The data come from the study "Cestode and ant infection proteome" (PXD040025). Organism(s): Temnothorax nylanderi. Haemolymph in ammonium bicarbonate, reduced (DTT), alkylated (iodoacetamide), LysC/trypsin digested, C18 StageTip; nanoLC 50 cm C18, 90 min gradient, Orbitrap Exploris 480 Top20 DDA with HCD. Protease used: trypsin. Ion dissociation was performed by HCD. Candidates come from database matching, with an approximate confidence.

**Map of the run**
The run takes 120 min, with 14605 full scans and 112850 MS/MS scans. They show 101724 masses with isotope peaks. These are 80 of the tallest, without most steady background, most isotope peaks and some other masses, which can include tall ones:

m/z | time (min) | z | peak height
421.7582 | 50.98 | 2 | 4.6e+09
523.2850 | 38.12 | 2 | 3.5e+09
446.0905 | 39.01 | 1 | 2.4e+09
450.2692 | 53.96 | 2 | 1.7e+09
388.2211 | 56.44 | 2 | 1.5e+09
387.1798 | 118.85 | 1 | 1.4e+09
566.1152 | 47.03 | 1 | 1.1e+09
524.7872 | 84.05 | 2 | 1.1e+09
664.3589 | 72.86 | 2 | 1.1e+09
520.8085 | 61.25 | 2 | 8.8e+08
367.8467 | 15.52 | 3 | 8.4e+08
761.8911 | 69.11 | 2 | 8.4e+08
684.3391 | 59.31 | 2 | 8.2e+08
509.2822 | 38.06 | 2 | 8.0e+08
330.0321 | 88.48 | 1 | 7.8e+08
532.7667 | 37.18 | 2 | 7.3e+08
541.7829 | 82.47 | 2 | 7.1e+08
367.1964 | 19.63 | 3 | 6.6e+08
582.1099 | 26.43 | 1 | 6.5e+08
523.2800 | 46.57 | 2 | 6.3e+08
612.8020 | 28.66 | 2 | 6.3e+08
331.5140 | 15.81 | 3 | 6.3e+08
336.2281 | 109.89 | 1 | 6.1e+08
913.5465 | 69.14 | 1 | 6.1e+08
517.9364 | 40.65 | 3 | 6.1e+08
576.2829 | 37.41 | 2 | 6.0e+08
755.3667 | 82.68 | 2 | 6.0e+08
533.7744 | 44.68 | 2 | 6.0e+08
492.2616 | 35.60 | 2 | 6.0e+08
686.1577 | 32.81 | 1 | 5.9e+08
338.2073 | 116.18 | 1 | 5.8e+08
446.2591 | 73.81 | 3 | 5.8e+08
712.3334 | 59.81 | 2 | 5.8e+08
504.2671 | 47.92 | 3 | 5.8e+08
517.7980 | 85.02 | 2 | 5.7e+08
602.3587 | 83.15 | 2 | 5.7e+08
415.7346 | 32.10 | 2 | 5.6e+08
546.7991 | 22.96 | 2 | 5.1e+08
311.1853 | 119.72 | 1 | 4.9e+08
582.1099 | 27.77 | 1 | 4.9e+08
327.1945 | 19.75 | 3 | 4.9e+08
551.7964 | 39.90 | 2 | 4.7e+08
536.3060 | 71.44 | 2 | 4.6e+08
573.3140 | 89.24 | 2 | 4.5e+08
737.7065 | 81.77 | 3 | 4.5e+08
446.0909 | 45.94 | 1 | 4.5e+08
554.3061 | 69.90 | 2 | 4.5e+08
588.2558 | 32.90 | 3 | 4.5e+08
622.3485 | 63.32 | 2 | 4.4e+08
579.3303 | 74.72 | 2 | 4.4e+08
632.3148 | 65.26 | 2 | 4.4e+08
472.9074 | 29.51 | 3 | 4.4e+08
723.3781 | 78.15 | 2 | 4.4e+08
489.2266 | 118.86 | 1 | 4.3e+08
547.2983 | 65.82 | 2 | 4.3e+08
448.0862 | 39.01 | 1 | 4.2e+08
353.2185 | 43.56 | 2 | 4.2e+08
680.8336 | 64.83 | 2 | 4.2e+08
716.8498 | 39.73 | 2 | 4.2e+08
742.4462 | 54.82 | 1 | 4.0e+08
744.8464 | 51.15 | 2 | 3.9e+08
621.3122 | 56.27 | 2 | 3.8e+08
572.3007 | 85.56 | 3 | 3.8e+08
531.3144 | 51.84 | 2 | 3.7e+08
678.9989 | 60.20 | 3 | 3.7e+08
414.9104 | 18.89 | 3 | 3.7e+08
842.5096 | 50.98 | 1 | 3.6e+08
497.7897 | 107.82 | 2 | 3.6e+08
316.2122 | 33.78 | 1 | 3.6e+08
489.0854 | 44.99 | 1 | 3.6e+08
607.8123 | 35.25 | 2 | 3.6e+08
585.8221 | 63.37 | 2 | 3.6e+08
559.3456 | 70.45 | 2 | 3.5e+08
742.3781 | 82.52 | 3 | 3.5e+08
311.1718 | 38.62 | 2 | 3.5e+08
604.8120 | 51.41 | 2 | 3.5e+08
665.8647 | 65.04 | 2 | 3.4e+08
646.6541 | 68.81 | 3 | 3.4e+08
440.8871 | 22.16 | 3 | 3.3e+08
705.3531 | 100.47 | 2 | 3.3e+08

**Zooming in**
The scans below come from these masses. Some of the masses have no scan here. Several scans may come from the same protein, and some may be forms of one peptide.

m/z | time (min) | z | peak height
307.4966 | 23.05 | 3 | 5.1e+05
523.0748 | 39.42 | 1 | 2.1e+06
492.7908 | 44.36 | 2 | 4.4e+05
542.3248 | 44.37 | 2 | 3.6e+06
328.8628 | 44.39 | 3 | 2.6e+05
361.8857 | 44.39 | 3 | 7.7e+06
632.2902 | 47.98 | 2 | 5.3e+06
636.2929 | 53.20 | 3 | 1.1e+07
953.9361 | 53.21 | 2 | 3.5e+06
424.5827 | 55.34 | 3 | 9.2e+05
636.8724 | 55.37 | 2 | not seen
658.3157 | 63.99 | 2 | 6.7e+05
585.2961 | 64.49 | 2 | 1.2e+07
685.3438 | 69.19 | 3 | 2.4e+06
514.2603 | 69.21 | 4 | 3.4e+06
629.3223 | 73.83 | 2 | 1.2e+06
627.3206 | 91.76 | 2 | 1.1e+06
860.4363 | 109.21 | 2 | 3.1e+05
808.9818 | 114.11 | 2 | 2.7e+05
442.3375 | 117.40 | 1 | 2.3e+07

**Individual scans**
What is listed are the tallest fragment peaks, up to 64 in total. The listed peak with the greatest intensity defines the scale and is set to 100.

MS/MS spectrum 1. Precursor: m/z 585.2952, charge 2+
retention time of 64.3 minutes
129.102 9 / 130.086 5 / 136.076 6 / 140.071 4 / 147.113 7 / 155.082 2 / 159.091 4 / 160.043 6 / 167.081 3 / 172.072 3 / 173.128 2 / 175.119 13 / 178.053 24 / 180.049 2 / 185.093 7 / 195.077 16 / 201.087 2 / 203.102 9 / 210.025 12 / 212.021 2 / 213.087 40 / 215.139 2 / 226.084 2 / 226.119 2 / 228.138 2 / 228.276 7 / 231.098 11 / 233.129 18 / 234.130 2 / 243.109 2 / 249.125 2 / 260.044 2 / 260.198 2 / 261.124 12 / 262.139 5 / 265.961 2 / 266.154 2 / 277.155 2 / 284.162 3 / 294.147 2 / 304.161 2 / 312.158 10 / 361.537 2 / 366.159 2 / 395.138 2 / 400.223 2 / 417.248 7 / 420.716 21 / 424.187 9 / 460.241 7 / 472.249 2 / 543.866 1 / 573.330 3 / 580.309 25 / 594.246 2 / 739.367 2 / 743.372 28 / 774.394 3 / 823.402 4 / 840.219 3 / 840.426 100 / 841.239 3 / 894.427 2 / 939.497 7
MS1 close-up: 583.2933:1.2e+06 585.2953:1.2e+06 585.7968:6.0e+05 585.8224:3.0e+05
Fragment assignments: 175.119: y1, 304.161: y2, 417.248: y3, 580.309: y4, 743.372: y5, 840.426: y6, 420.716: y6 2+, 939.497: y7, 231.098: b2, 400.223: y3-NH3, 823.402: y6-NH3, 213.087: b2-H2O, 312.158: b3-H2O, 203.102: a2, 233.129: int(PY-CO), 261.124: int(PY), 277.155: int(YL), 424.187: int(PYY), 136.076: immonium Y
Candidates, best first:
  ETVPYYLER | confident, 99%
Protein: glutathione transferase (LOC112454031, A0A6J1PMR4, Temnothorax curvispinosus)

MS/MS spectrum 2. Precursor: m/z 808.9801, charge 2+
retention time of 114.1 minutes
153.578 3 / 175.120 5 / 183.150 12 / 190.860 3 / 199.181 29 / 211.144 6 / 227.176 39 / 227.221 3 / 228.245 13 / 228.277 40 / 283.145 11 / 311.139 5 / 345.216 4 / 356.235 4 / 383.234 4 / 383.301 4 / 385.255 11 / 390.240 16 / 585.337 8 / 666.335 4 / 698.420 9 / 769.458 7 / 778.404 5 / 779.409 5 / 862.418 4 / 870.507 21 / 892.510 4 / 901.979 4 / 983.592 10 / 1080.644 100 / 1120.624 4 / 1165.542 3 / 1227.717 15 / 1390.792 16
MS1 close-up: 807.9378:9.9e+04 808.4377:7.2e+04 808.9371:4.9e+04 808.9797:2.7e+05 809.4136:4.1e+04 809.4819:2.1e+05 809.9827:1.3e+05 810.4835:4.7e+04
Fragment assignments: 175.120: y1, 385.255: y3, 585.337: y5, 698.420: y6, 769.458: y7, 870.507: y8, 983.592: y9, 1080.644: y10, 1227.717: y11, 227.176: b2, 390.240: b3, 199.181: a2, 183.150: int(PI-CO), 211.144: int(PI), 283.145: int(YF-CO), 311.139: int(YF)
Candidates, best first:
  LIYFPITALAEPIR | probable, 90%
Protein: glutathione transferase (LOC112454031, A0A6J1PMR4, Temnothorax curvispinosus)

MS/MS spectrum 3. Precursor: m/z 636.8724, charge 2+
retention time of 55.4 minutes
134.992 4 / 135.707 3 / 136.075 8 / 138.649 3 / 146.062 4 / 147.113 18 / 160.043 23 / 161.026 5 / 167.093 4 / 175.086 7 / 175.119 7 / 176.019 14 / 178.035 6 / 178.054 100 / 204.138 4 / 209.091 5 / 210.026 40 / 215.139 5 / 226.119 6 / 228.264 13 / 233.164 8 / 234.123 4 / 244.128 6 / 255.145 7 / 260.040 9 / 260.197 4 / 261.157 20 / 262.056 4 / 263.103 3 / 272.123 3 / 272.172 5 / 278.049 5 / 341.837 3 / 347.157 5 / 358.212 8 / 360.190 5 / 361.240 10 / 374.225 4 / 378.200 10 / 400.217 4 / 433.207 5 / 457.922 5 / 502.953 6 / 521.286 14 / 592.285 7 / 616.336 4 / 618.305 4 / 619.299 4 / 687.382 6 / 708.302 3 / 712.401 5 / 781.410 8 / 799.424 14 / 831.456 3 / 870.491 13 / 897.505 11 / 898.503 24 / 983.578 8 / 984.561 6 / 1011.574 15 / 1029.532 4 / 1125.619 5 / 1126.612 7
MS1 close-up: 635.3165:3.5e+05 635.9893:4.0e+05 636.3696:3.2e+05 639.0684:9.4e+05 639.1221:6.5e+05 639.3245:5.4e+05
Fragment assignments: 147.113: y1, 261.157: y2, 712.401: b6, 799.424: b7, 400.217: b7 2+, 898.503: b8, 1011.574: b9, 1125.619: b10, 244.128: y2-NH3, 870.491: y8-NH3, 781.410: b7-H2O
Candidates, best first:
  LRDEVVSVLNK at M+1 | confident, 98%
Protein: Putative cytochrome P450 6a13 (DBV15_02852, A0A4S2L221, Temnothorax longispinosus)

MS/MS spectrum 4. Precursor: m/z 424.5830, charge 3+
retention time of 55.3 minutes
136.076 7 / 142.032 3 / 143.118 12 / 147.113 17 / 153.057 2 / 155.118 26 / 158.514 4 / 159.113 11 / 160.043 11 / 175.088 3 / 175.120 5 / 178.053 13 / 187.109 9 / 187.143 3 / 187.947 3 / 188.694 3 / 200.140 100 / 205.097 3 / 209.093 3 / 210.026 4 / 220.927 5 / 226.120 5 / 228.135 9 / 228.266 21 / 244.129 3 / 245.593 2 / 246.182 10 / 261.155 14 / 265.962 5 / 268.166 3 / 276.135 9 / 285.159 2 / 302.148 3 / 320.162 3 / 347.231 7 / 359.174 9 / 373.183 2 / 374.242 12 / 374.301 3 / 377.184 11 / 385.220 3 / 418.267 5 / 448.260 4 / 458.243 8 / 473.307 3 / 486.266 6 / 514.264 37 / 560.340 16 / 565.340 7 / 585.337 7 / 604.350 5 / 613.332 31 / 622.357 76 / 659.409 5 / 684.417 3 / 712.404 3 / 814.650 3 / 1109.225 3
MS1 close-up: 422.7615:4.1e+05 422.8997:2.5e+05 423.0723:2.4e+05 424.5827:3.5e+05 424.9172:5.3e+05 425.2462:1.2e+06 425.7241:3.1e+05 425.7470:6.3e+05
Fragment assignments: 147.113: y1, 261.155: y2, 374.242: y3, 473.307: y4, 560.340: y5, 659.409: y6, 385.220: b3, 514.264: b4, 613.332: b5, 712.404: b6, 244.129: y2-NH3, 486.266: a4, 585.337: a5
Candidates, best first:
  LRDEVVSVLNK | confident, 99%
Protein: Putative cytochrome P450 6a13 (DBV15_02852, A0A4S2L221, Temnothorax longispinosus)

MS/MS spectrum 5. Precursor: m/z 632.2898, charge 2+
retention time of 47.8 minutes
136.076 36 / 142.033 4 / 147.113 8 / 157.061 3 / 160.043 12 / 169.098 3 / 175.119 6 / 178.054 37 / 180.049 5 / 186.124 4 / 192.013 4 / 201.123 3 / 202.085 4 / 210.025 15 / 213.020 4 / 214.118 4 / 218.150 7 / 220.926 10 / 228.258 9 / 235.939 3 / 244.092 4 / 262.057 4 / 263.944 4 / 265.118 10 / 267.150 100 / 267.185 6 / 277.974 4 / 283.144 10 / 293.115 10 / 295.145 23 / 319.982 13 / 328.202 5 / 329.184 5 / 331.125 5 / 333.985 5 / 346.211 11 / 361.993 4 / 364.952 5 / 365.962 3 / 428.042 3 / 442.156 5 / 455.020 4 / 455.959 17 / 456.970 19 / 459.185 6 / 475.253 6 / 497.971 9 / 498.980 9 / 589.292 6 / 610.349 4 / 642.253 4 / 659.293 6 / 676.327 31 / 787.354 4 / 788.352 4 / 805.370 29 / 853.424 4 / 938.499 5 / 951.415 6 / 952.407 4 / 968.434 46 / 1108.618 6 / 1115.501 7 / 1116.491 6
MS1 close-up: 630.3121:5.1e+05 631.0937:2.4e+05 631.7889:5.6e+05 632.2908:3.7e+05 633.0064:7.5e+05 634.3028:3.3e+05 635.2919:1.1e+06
Fragment assignments: 147.113: y1, 218.150: y2, 346.211: y3, 475.253: y4, 589.292: y5, 676.327: y6, 805.370: y7, 968.434: y8, 1115.501: y9, 295.145: b2, 201.123: y2-NH3, 329.184: y3-NH3, 787.354: y7-H2O, 951.415: y8-NH3, 267.150: a2, 244.092: int(NE), 265.118: int(YE-CO), 293.115: int(YE), 331.125: int(ESN), 459.185: int(SNEQ), 136.076: immonium Y, 788.352: y7-H2O iso1
Candidates, best first:
  FFYESNEQAK at M+1 | confident, 99%
Protein: glutathione transferase (LOC112454031, A0A6J1PMR4, Temnothorax curvispinosus)

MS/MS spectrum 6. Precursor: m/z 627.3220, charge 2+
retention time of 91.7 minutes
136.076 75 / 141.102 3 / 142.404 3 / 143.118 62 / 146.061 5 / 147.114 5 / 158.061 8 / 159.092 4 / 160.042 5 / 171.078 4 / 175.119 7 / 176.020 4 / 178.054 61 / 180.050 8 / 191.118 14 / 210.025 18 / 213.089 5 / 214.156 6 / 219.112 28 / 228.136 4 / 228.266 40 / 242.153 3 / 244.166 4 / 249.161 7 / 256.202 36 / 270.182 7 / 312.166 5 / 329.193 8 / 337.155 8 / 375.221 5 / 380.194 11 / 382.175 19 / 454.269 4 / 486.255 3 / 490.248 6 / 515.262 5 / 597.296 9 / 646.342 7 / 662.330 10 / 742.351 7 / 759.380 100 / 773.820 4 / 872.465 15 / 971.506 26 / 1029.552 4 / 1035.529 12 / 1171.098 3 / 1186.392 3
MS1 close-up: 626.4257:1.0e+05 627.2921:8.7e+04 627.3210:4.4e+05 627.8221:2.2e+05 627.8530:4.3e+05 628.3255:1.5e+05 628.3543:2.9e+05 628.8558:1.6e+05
Fragment assignments: 175.119: y1, 329.193: y3, 515.262: y5, 662.330: y6, 759.380: y7, 380.194: y7 2+, 872.465: y8, 1035.529: y9, 219.112: b2, 382.175: b3, 312.166: y3-NH3, 742.351: y7-NH3, 191.118: a2, 136.076: immonium Y
Candidates, best first:
  FAYLPFGEGPR | confident, 99%
Protein: Putative cytochrome P450 6a13 (DBV15_02852, A0A4S2L221, Temnothorax longispinosus)

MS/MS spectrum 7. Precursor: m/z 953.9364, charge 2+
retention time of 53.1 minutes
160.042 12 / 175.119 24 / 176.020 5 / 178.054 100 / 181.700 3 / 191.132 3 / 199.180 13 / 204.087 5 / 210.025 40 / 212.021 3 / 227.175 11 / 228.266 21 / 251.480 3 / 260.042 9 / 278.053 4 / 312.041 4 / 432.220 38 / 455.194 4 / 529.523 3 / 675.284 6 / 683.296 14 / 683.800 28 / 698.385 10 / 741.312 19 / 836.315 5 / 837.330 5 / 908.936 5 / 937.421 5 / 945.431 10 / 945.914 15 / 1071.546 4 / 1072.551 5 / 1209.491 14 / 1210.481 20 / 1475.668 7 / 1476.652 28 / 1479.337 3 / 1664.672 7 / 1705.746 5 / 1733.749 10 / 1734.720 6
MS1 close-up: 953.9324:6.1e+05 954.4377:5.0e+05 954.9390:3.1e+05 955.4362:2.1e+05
Fragment assignments: 175.119: y1, 432.220: y3, 836.315: y6, 1209.491: y9, 683.296: y10 2+, 227.175: b2, 698.385: b6, 1071.546: b9, 199.180: a2, 1072.551: b9 iso1
Candidates, best first:
  LLAEDRPFEC[+57.0215]EDQER | probable, 90%
Protein: Fatty acid synthase (LOC112463257, A0A6J1QTV7, Temnothorax curvispinosus)

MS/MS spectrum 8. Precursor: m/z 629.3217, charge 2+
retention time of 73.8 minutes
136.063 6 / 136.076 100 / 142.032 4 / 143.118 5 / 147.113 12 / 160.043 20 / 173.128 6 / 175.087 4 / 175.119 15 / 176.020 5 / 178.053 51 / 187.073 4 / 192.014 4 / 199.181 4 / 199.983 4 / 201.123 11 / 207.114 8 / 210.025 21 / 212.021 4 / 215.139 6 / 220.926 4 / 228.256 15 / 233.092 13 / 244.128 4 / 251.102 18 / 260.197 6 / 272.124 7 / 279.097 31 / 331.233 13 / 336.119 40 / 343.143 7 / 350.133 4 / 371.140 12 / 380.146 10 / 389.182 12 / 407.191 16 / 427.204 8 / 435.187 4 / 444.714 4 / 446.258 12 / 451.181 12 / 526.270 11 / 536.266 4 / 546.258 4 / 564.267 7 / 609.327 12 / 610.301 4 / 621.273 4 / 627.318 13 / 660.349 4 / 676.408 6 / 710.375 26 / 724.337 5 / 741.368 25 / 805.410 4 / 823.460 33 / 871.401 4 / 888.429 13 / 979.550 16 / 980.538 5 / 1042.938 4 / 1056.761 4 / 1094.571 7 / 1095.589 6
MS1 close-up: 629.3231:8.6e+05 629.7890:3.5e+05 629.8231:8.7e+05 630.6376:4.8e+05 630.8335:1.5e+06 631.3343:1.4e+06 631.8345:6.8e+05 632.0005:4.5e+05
Fragment assignments: 147.113: y1, 260.197: y2, 331.233: y3, 446.258: y4, 609.327: y5, 710.375: y6, 823.460: y7, 979.550: y9, 1094.571: y10, 279.097: b2, 336.119: b3, 435.187: b4, 251.102: a2, 407.191: a4, 187.073: int(DA), 215.139: int(IT), 272.124: int(DGV), 350.133: int(YDA), 380.146: int(TYD), 451.181: int(TYDA), 136.076: immonium Y
Candidates, best first:
  YDGVITYDALK | confident, 99%
Protein: a variant or close relative of Putative cytochrome P450 6a13 (DBV15_02852, A0A4S2L221, Temnothorax longispinosus)

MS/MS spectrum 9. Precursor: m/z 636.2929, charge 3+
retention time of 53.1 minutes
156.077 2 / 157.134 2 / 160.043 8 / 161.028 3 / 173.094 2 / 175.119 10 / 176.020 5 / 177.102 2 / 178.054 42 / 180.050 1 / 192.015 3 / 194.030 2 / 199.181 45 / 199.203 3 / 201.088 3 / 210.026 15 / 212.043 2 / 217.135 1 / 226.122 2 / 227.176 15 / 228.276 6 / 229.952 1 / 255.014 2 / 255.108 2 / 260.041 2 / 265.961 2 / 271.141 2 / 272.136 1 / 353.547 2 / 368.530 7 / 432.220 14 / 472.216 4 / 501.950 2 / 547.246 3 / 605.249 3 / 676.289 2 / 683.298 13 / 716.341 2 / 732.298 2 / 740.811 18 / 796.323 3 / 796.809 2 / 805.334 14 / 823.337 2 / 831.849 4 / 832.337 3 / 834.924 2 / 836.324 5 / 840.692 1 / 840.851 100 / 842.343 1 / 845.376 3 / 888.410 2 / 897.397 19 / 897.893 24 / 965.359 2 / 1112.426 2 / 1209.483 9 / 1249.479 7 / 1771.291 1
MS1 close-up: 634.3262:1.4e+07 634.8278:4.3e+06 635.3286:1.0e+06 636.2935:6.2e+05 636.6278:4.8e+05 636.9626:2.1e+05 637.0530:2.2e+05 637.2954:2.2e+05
Same neutral mass as scan 7, in a different charge state and at about the same time. Shared peaks include scan 7's b2, y1, y3, y6, y9 and y10 2+.
Fragment assignments: 175.119: y1, 432.220: y3, 547.246: y4, 676.289: y5, 836.324: y6, 965.359: y7, 1112.426: y8, 1209.483: y9, 605.249: y9 2+, 683.298: y10 2+, 740.811: y11 2+, 805.334: y12 2+, 840.851: y13 2+, 897.397: y14 2+, 227.176: b2, 732.298: y11-NH3 2+, 796.323: y12-H2O 2+, 796.809: y12-NH3 2+, 831.849: y13-H2O 2+, 832.337: y13-NH3 2+, 199.181: a2, 173.094: int(AE-CO), 201.088: int(AE), 272.136: int(DR), 472.216: int(AEDR), 897.893: y14 2+ iso1
Candidates, best first:
  LLAEDRPFEC[+57.0215]EDQER | confident, 99%
Protein: Fatty acid synthase (LOC112463257, A0A6J1QTV7, Temnothorax curvispinosus)

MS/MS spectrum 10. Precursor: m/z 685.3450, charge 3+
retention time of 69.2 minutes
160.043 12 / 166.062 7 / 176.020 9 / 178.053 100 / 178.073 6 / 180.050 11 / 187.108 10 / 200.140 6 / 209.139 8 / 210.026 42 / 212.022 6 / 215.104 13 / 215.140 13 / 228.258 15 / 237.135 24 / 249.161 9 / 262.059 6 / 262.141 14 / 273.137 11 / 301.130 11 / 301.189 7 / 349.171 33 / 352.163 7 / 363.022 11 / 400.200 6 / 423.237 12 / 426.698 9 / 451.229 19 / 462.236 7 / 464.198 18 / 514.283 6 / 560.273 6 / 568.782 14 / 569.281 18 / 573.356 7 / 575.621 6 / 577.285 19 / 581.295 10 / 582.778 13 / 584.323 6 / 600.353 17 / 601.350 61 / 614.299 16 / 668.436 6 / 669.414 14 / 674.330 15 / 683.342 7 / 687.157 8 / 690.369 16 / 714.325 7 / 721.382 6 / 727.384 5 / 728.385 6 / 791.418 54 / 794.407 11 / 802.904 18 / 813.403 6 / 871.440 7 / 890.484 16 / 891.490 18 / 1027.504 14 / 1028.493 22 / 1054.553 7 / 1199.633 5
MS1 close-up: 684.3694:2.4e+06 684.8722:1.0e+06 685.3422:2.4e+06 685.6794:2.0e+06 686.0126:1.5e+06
Fragment assignments: 262.141: y2, 349.171: y3, 464.198: y4, 577.285: y5, 690.369: y6, 791.418: y7, 890.484: y8, 514.283: y9 2+, 215.104: b2, 451.229: b4, 614.299: b5, 727.384: b6, 1027.504: b9, 582.778: b10 2+, 674.330: b12-NH3 2+, 187.108: a2, 423.237: a4, 352.163: int(DVH), 400.200: int(VHY), 891.490: y8 iso1
Candidates, best first:
  VDVHYIEGNHVTILDSDK | confident, 99%
Protein: Fatty acid synthase (LOC112463257, A0A6J1QTV7, Temnothorax curvispinosus)

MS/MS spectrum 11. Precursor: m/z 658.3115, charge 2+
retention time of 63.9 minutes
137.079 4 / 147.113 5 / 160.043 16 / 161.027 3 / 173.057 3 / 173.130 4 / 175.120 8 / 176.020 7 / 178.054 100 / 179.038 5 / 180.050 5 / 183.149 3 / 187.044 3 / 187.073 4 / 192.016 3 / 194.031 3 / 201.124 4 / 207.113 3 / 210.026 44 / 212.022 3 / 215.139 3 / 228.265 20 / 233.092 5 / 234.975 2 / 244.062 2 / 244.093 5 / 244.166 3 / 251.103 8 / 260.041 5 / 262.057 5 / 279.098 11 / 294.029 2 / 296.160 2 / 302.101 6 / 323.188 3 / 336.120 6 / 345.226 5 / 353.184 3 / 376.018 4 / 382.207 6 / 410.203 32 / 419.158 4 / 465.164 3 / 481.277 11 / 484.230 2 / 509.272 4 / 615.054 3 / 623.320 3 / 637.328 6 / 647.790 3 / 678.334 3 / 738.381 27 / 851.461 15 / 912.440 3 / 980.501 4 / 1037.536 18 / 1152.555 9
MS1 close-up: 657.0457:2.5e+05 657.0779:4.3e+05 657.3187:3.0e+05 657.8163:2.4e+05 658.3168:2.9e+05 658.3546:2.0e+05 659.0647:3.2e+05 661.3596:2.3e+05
Fragment assignments: 175.120: y1, 345.226: y3, 637.328: y5, 738.381: y6, 851.461: y7, 980.501: y8, 1037.536: y9, 1152.555: y10, 279.098: b2, 336.120: b3, 465.164: b4, 251.103: a2, 302.101: int(DGE)
Candidates, best first:
  YDGEITYEGLR | confident, 99%
Protein: Putative cytochrome P450 6a13 (DBV15_02852, A0A4S2L221, Temnothorax longispinosus)

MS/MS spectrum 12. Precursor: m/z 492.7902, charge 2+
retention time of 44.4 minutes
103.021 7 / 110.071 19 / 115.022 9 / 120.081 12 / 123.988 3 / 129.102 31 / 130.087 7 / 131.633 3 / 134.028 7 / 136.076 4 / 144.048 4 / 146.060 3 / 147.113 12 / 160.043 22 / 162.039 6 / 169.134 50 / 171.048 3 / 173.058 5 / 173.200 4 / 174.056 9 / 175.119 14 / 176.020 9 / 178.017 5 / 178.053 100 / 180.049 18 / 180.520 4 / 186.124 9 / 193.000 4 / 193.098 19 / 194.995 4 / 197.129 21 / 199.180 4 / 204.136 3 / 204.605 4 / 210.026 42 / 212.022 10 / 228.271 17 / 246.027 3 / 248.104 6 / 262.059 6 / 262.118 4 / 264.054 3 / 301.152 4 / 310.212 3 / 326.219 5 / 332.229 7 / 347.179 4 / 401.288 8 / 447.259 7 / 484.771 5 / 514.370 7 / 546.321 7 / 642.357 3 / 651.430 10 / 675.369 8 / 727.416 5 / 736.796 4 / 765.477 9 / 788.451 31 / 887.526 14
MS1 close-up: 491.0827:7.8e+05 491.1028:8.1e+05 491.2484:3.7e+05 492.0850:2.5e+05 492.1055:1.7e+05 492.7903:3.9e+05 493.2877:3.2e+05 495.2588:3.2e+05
Fragment assignments: 147.113: y1, 332.229: y3, 447.259: y4, 546.321: y5, 675.369: y6, 788.451: y7, 887.526: y8, 197.129: b2, 310.212: b3, 129.102: y1-H2O, 130.087: y1-NH3, 169.134: a2, 301.152: int(DGK)
Candidates, best first:
  PVLEVDGKK | confident, 99%
Protein: glutathione transferase (LOC112454031, A0A6J1PMR4, Temnothorax curvispinosus)

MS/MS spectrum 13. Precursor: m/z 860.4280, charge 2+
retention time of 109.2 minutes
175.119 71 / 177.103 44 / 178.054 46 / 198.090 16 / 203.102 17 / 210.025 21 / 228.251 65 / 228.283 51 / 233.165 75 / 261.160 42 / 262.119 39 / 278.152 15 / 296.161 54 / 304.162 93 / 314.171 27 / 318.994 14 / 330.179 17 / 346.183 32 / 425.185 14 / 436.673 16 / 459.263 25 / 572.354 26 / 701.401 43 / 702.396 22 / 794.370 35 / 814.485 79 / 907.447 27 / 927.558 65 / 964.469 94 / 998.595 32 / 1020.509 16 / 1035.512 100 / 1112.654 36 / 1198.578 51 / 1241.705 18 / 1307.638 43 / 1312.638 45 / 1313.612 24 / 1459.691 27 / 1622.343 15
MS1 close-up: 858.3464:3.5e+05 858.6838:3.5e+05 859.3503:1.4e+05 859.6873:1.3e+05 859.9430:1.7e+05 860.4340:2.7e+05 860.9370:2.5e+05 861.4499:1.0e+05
Fragment assignments: 175.119: y1, 304.162: y2, 794.370: y6, 907.447: y7, 964.469: y8, 1035.512: y9, 1198.578: y10, 1459.691: y12, 261.160: b2, 233.165: a2, 262.119: int(FN), 425.185: int(FNY)
Candidates, best first:
  FLFNYAGIEFVDER | confident, 99%
Protein: glutathione transferase (LOC112454031, A0A6J1PMR4, Temnothorax curvispinosus)

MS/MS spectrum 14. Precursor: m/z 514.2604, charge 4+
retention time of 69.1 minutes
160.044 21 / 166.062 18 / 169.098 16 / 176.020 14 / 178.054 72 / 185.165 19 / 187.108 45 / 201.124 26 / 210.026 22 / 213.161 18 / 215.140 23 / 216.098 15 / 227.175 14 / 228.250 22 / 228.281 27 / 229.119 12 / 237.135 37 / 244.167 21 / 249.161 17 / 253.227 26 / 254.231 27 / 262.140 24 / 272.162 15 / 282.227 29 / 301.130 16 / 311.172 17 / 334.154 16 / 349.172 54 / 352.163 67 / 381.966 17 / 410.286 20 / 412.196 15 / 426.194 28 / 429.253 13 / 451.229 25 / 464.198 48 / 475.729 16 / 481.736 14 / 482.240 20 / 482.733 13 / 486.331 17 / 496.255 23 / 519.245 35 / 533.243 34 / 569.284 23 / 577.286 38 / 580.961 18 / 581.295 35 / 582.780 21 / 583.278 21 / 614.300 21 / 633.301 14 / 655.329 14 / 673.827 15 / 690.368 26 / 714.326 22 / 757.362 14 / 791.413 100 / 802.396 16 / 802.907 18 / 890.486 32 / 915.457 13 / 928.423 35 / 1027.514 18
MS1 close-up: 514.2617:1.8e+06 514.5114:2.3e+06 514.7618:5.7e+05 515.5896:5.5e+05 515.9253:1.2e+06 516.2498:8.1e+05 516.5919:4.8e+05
Same neutral mass as scan 10, at another charge and at about the same time. The peaks in common include scan 10's b10 2+, y2, y3, y4, y5, y6, y7 and y8.
Fragment assignments: 262.140: y2, 349.172: y3, 464.198: y4, 577.286: y5, 690.368: y6, 791.413: y7, 890.486: y8, 802.396: y14 2+, 580.961: y15 3+, 451.229: b4, 614.300: b5, 582.780: b10 2+, 569.284: b15 3+, 655.329: y12-H2O 2+, 673.827: b12-H2O 2+, 187.108: a2, 1027.514: precursor 2+, 352.163: int(DVH), 581.295: y15 3+ iso1, 583.278: b10 2+ iso1
Candidates, best first:
  VDVHYIEGNHVTILDSDK | confident, 99%
Protein: Fatty acid synthase (LOC112463257, A0A6J1QTV7, Temnothorax curvispinosus)

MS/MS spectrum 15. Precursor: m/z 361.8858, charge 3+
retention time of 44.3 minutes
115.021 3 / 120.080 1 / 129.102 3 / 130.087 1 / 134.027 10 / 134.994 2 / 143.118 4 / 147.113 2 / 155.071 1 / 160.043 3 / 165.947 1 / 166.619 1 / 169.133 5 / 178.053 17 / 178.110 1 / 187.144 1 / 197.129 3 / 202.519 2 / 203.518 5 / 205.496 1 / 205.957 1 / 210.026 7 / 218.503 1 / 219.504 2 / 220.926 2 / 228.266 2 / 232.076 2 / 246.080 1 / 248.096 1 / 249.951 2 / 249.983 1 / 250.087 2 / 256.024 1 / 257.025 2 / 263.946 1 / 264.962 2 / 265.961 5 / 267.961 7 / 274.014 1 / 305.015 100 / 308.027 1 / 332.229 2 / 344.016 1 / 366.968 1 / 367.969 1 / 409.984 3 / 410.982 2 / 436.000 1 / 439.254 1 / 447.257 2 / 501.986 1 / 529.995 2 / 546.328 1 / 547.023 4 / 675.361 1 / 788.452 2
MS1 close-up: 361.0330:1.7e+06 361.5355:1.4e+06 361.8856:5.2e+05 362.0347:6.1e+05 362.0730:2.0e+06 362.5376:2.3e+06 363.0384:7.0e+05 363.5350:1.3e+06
Against scan 12, this peptide measures about 99.07 Da heavier. The two peak together, so the shorter may have broken off the longer in the ion source. Shared peaks include that scan's y1, y3, y4, y5, y6 and y7.
Fragment assignments: 147.113: y1, 332.229: y3, 166.619: y3 2+, 447.257: y4, 546.328: y5, 675.361: y6, 788.452: y7, 197.129: b2, 129.102: y1-H2O, 130.087: y1-NH3, 169.133: a2
Candidates, best first:
  VPVLEVDGKK | probable, 90%
Protein: glutathione transferase (LOC112454031, A0A6J1PMR4, Temnothorax curvispinosus)

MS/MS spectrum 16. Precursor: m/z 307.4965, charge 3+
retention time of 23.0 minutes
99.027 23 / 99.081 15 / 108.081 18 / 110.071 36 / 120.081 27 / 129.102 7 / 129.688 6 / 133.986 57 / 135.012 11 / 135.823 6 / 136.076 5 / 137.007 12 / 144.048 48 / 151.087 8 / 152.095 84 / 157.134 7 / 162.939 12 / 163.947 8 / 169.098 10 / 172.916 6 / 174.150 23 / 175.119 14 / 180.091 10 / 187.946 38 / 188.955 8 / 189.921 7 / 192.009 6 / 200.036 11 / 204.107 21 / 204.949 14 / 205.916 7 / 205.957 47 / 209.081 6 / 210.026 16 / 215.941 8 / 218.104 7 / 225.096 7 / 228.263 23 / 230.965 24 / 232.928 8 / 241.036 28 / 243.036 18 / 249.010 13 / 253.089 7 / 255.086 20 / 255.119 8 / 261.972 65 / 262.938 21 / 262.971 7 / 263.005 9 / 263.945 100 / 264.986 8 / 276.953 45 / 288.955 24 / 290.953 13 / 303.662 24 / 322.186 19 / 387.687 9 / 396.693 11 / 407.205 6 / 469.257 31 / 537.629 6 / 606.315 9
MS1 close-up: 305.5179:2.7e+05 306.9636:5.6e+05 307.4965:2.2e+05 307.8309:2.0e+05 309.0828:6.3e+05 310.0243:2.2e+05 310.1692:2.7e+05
Fragment assignments: 175.119: y1, 322.186: y2, 469.257: y3, 606.315: y4, 303.662: y4 2+, 396.693: y6 2+, 387.687: y6-H2O 2+, 218.104: b4-NH3 2+, 110.071: immonium H, 120.081: immonium F
Candidates, best first:
  KADHFFR | confident, 98%
Protein: Putative cytochrome P450 6a13 (DBV15_02852, A0A4S2L221, Temnothorax longispinosus)

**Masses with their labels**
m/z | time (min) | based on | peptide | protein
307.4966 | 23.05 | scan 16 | KADHFFR | Putative cytochrome P450 6a13 (A0A4S2L221)
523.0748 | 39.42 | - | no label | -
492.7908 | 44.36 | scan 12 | PVLEVDGKK | glutathione transferase (A0A6J1PMR4)
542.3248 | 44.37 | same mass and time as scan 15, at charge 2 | VPVLEVDGKK | glutathione transferase (A0A6J1PMR4)
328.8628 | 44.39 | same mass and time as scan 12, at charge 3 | PVLEVDGKK | glutathione transferase (A0A6J1PMR4)
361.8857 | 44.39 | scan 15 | VPVLEVDGKK | glutathione transferase (A0A6J1PMR4)
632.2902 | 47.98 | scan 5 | FFYESNEQAK at M+1 | glutathione transferase (A0A6J1PMR4)
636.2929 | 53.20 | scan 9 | LLAEDRPFEC[+57.0215]EDQER | Fatty acid synthase (A0A6J1QTV7)
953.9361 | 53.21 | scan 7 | LLAEDRPFEC[+57.0215]EDQER | Fatty acid synthase (A0A6J1QTV7)
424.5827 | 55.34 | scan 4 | LRDEVVSVLNK | Putative cytochrome P450 6a13 (A0A4S2L221)
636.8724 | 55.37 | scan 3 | LRDEVVSVLNK at M+1 | Putative cytochrome P450 6a13 (A0A4S2L221)
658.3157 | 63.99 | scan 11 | YDGEITYEGLR | Putative cytochrome P450 6a13 (A0A4S2L221)
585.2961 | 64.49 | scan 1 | ETVPYYLER | glutathione transferase (A0A6J1PMR4)
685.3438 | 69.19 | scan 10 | VDVHYIEGNHVTILDSDK | Fatty acid synthase (A0A6J1QTV7)
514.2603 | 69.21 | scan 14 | VDVHYIEGNHVTILDSDK | Fatty acid synthase (A0A6J1QTV7)
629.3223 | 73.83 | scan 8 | YDGVITYDALK | a variant or close relative of Putative cytochrome P450 6a13 (A0A4S2L221)
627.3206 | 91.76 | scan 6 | FAYLPFGEGPR | Putative cytochrome P450 6a13 (A0A4S2L221)
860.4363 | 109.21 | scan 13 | FLFNYAGIEFVDER | glutathione transferase (A0A6J1PMR4)
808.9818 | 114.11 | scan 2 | LIYFPITALAEPIR | glutathione transferase (A0A6J1PMR4)
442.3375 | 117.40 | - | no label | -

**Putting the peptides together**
- Scans 1, 2, 5, 12, 13 and 15: 6 peptides of glutathione transferase (LOC112454031, A0A6J1PMR4, Temnothorax curvispinosus). These scans cover residues 6-33, 51-60, 105-114 and 123-131 of its 204 residues.
- Scans 3, 4, 6, 8, 11 and 16: 5 peptides of Putative cytochrome P450 6a13 (DBV15_02852, A0A4S2L221, Temnothorax longispinosus) or of its close relatives.
- Scans 7, 9, 10 and 14: 2 peptides of Fatty acid synthase (LOC112463257, A0A6J1QTV7, Temnothorax curvispinosus). These scans cover residues 2358-2375 and 2394-2408 of its 2411 residues.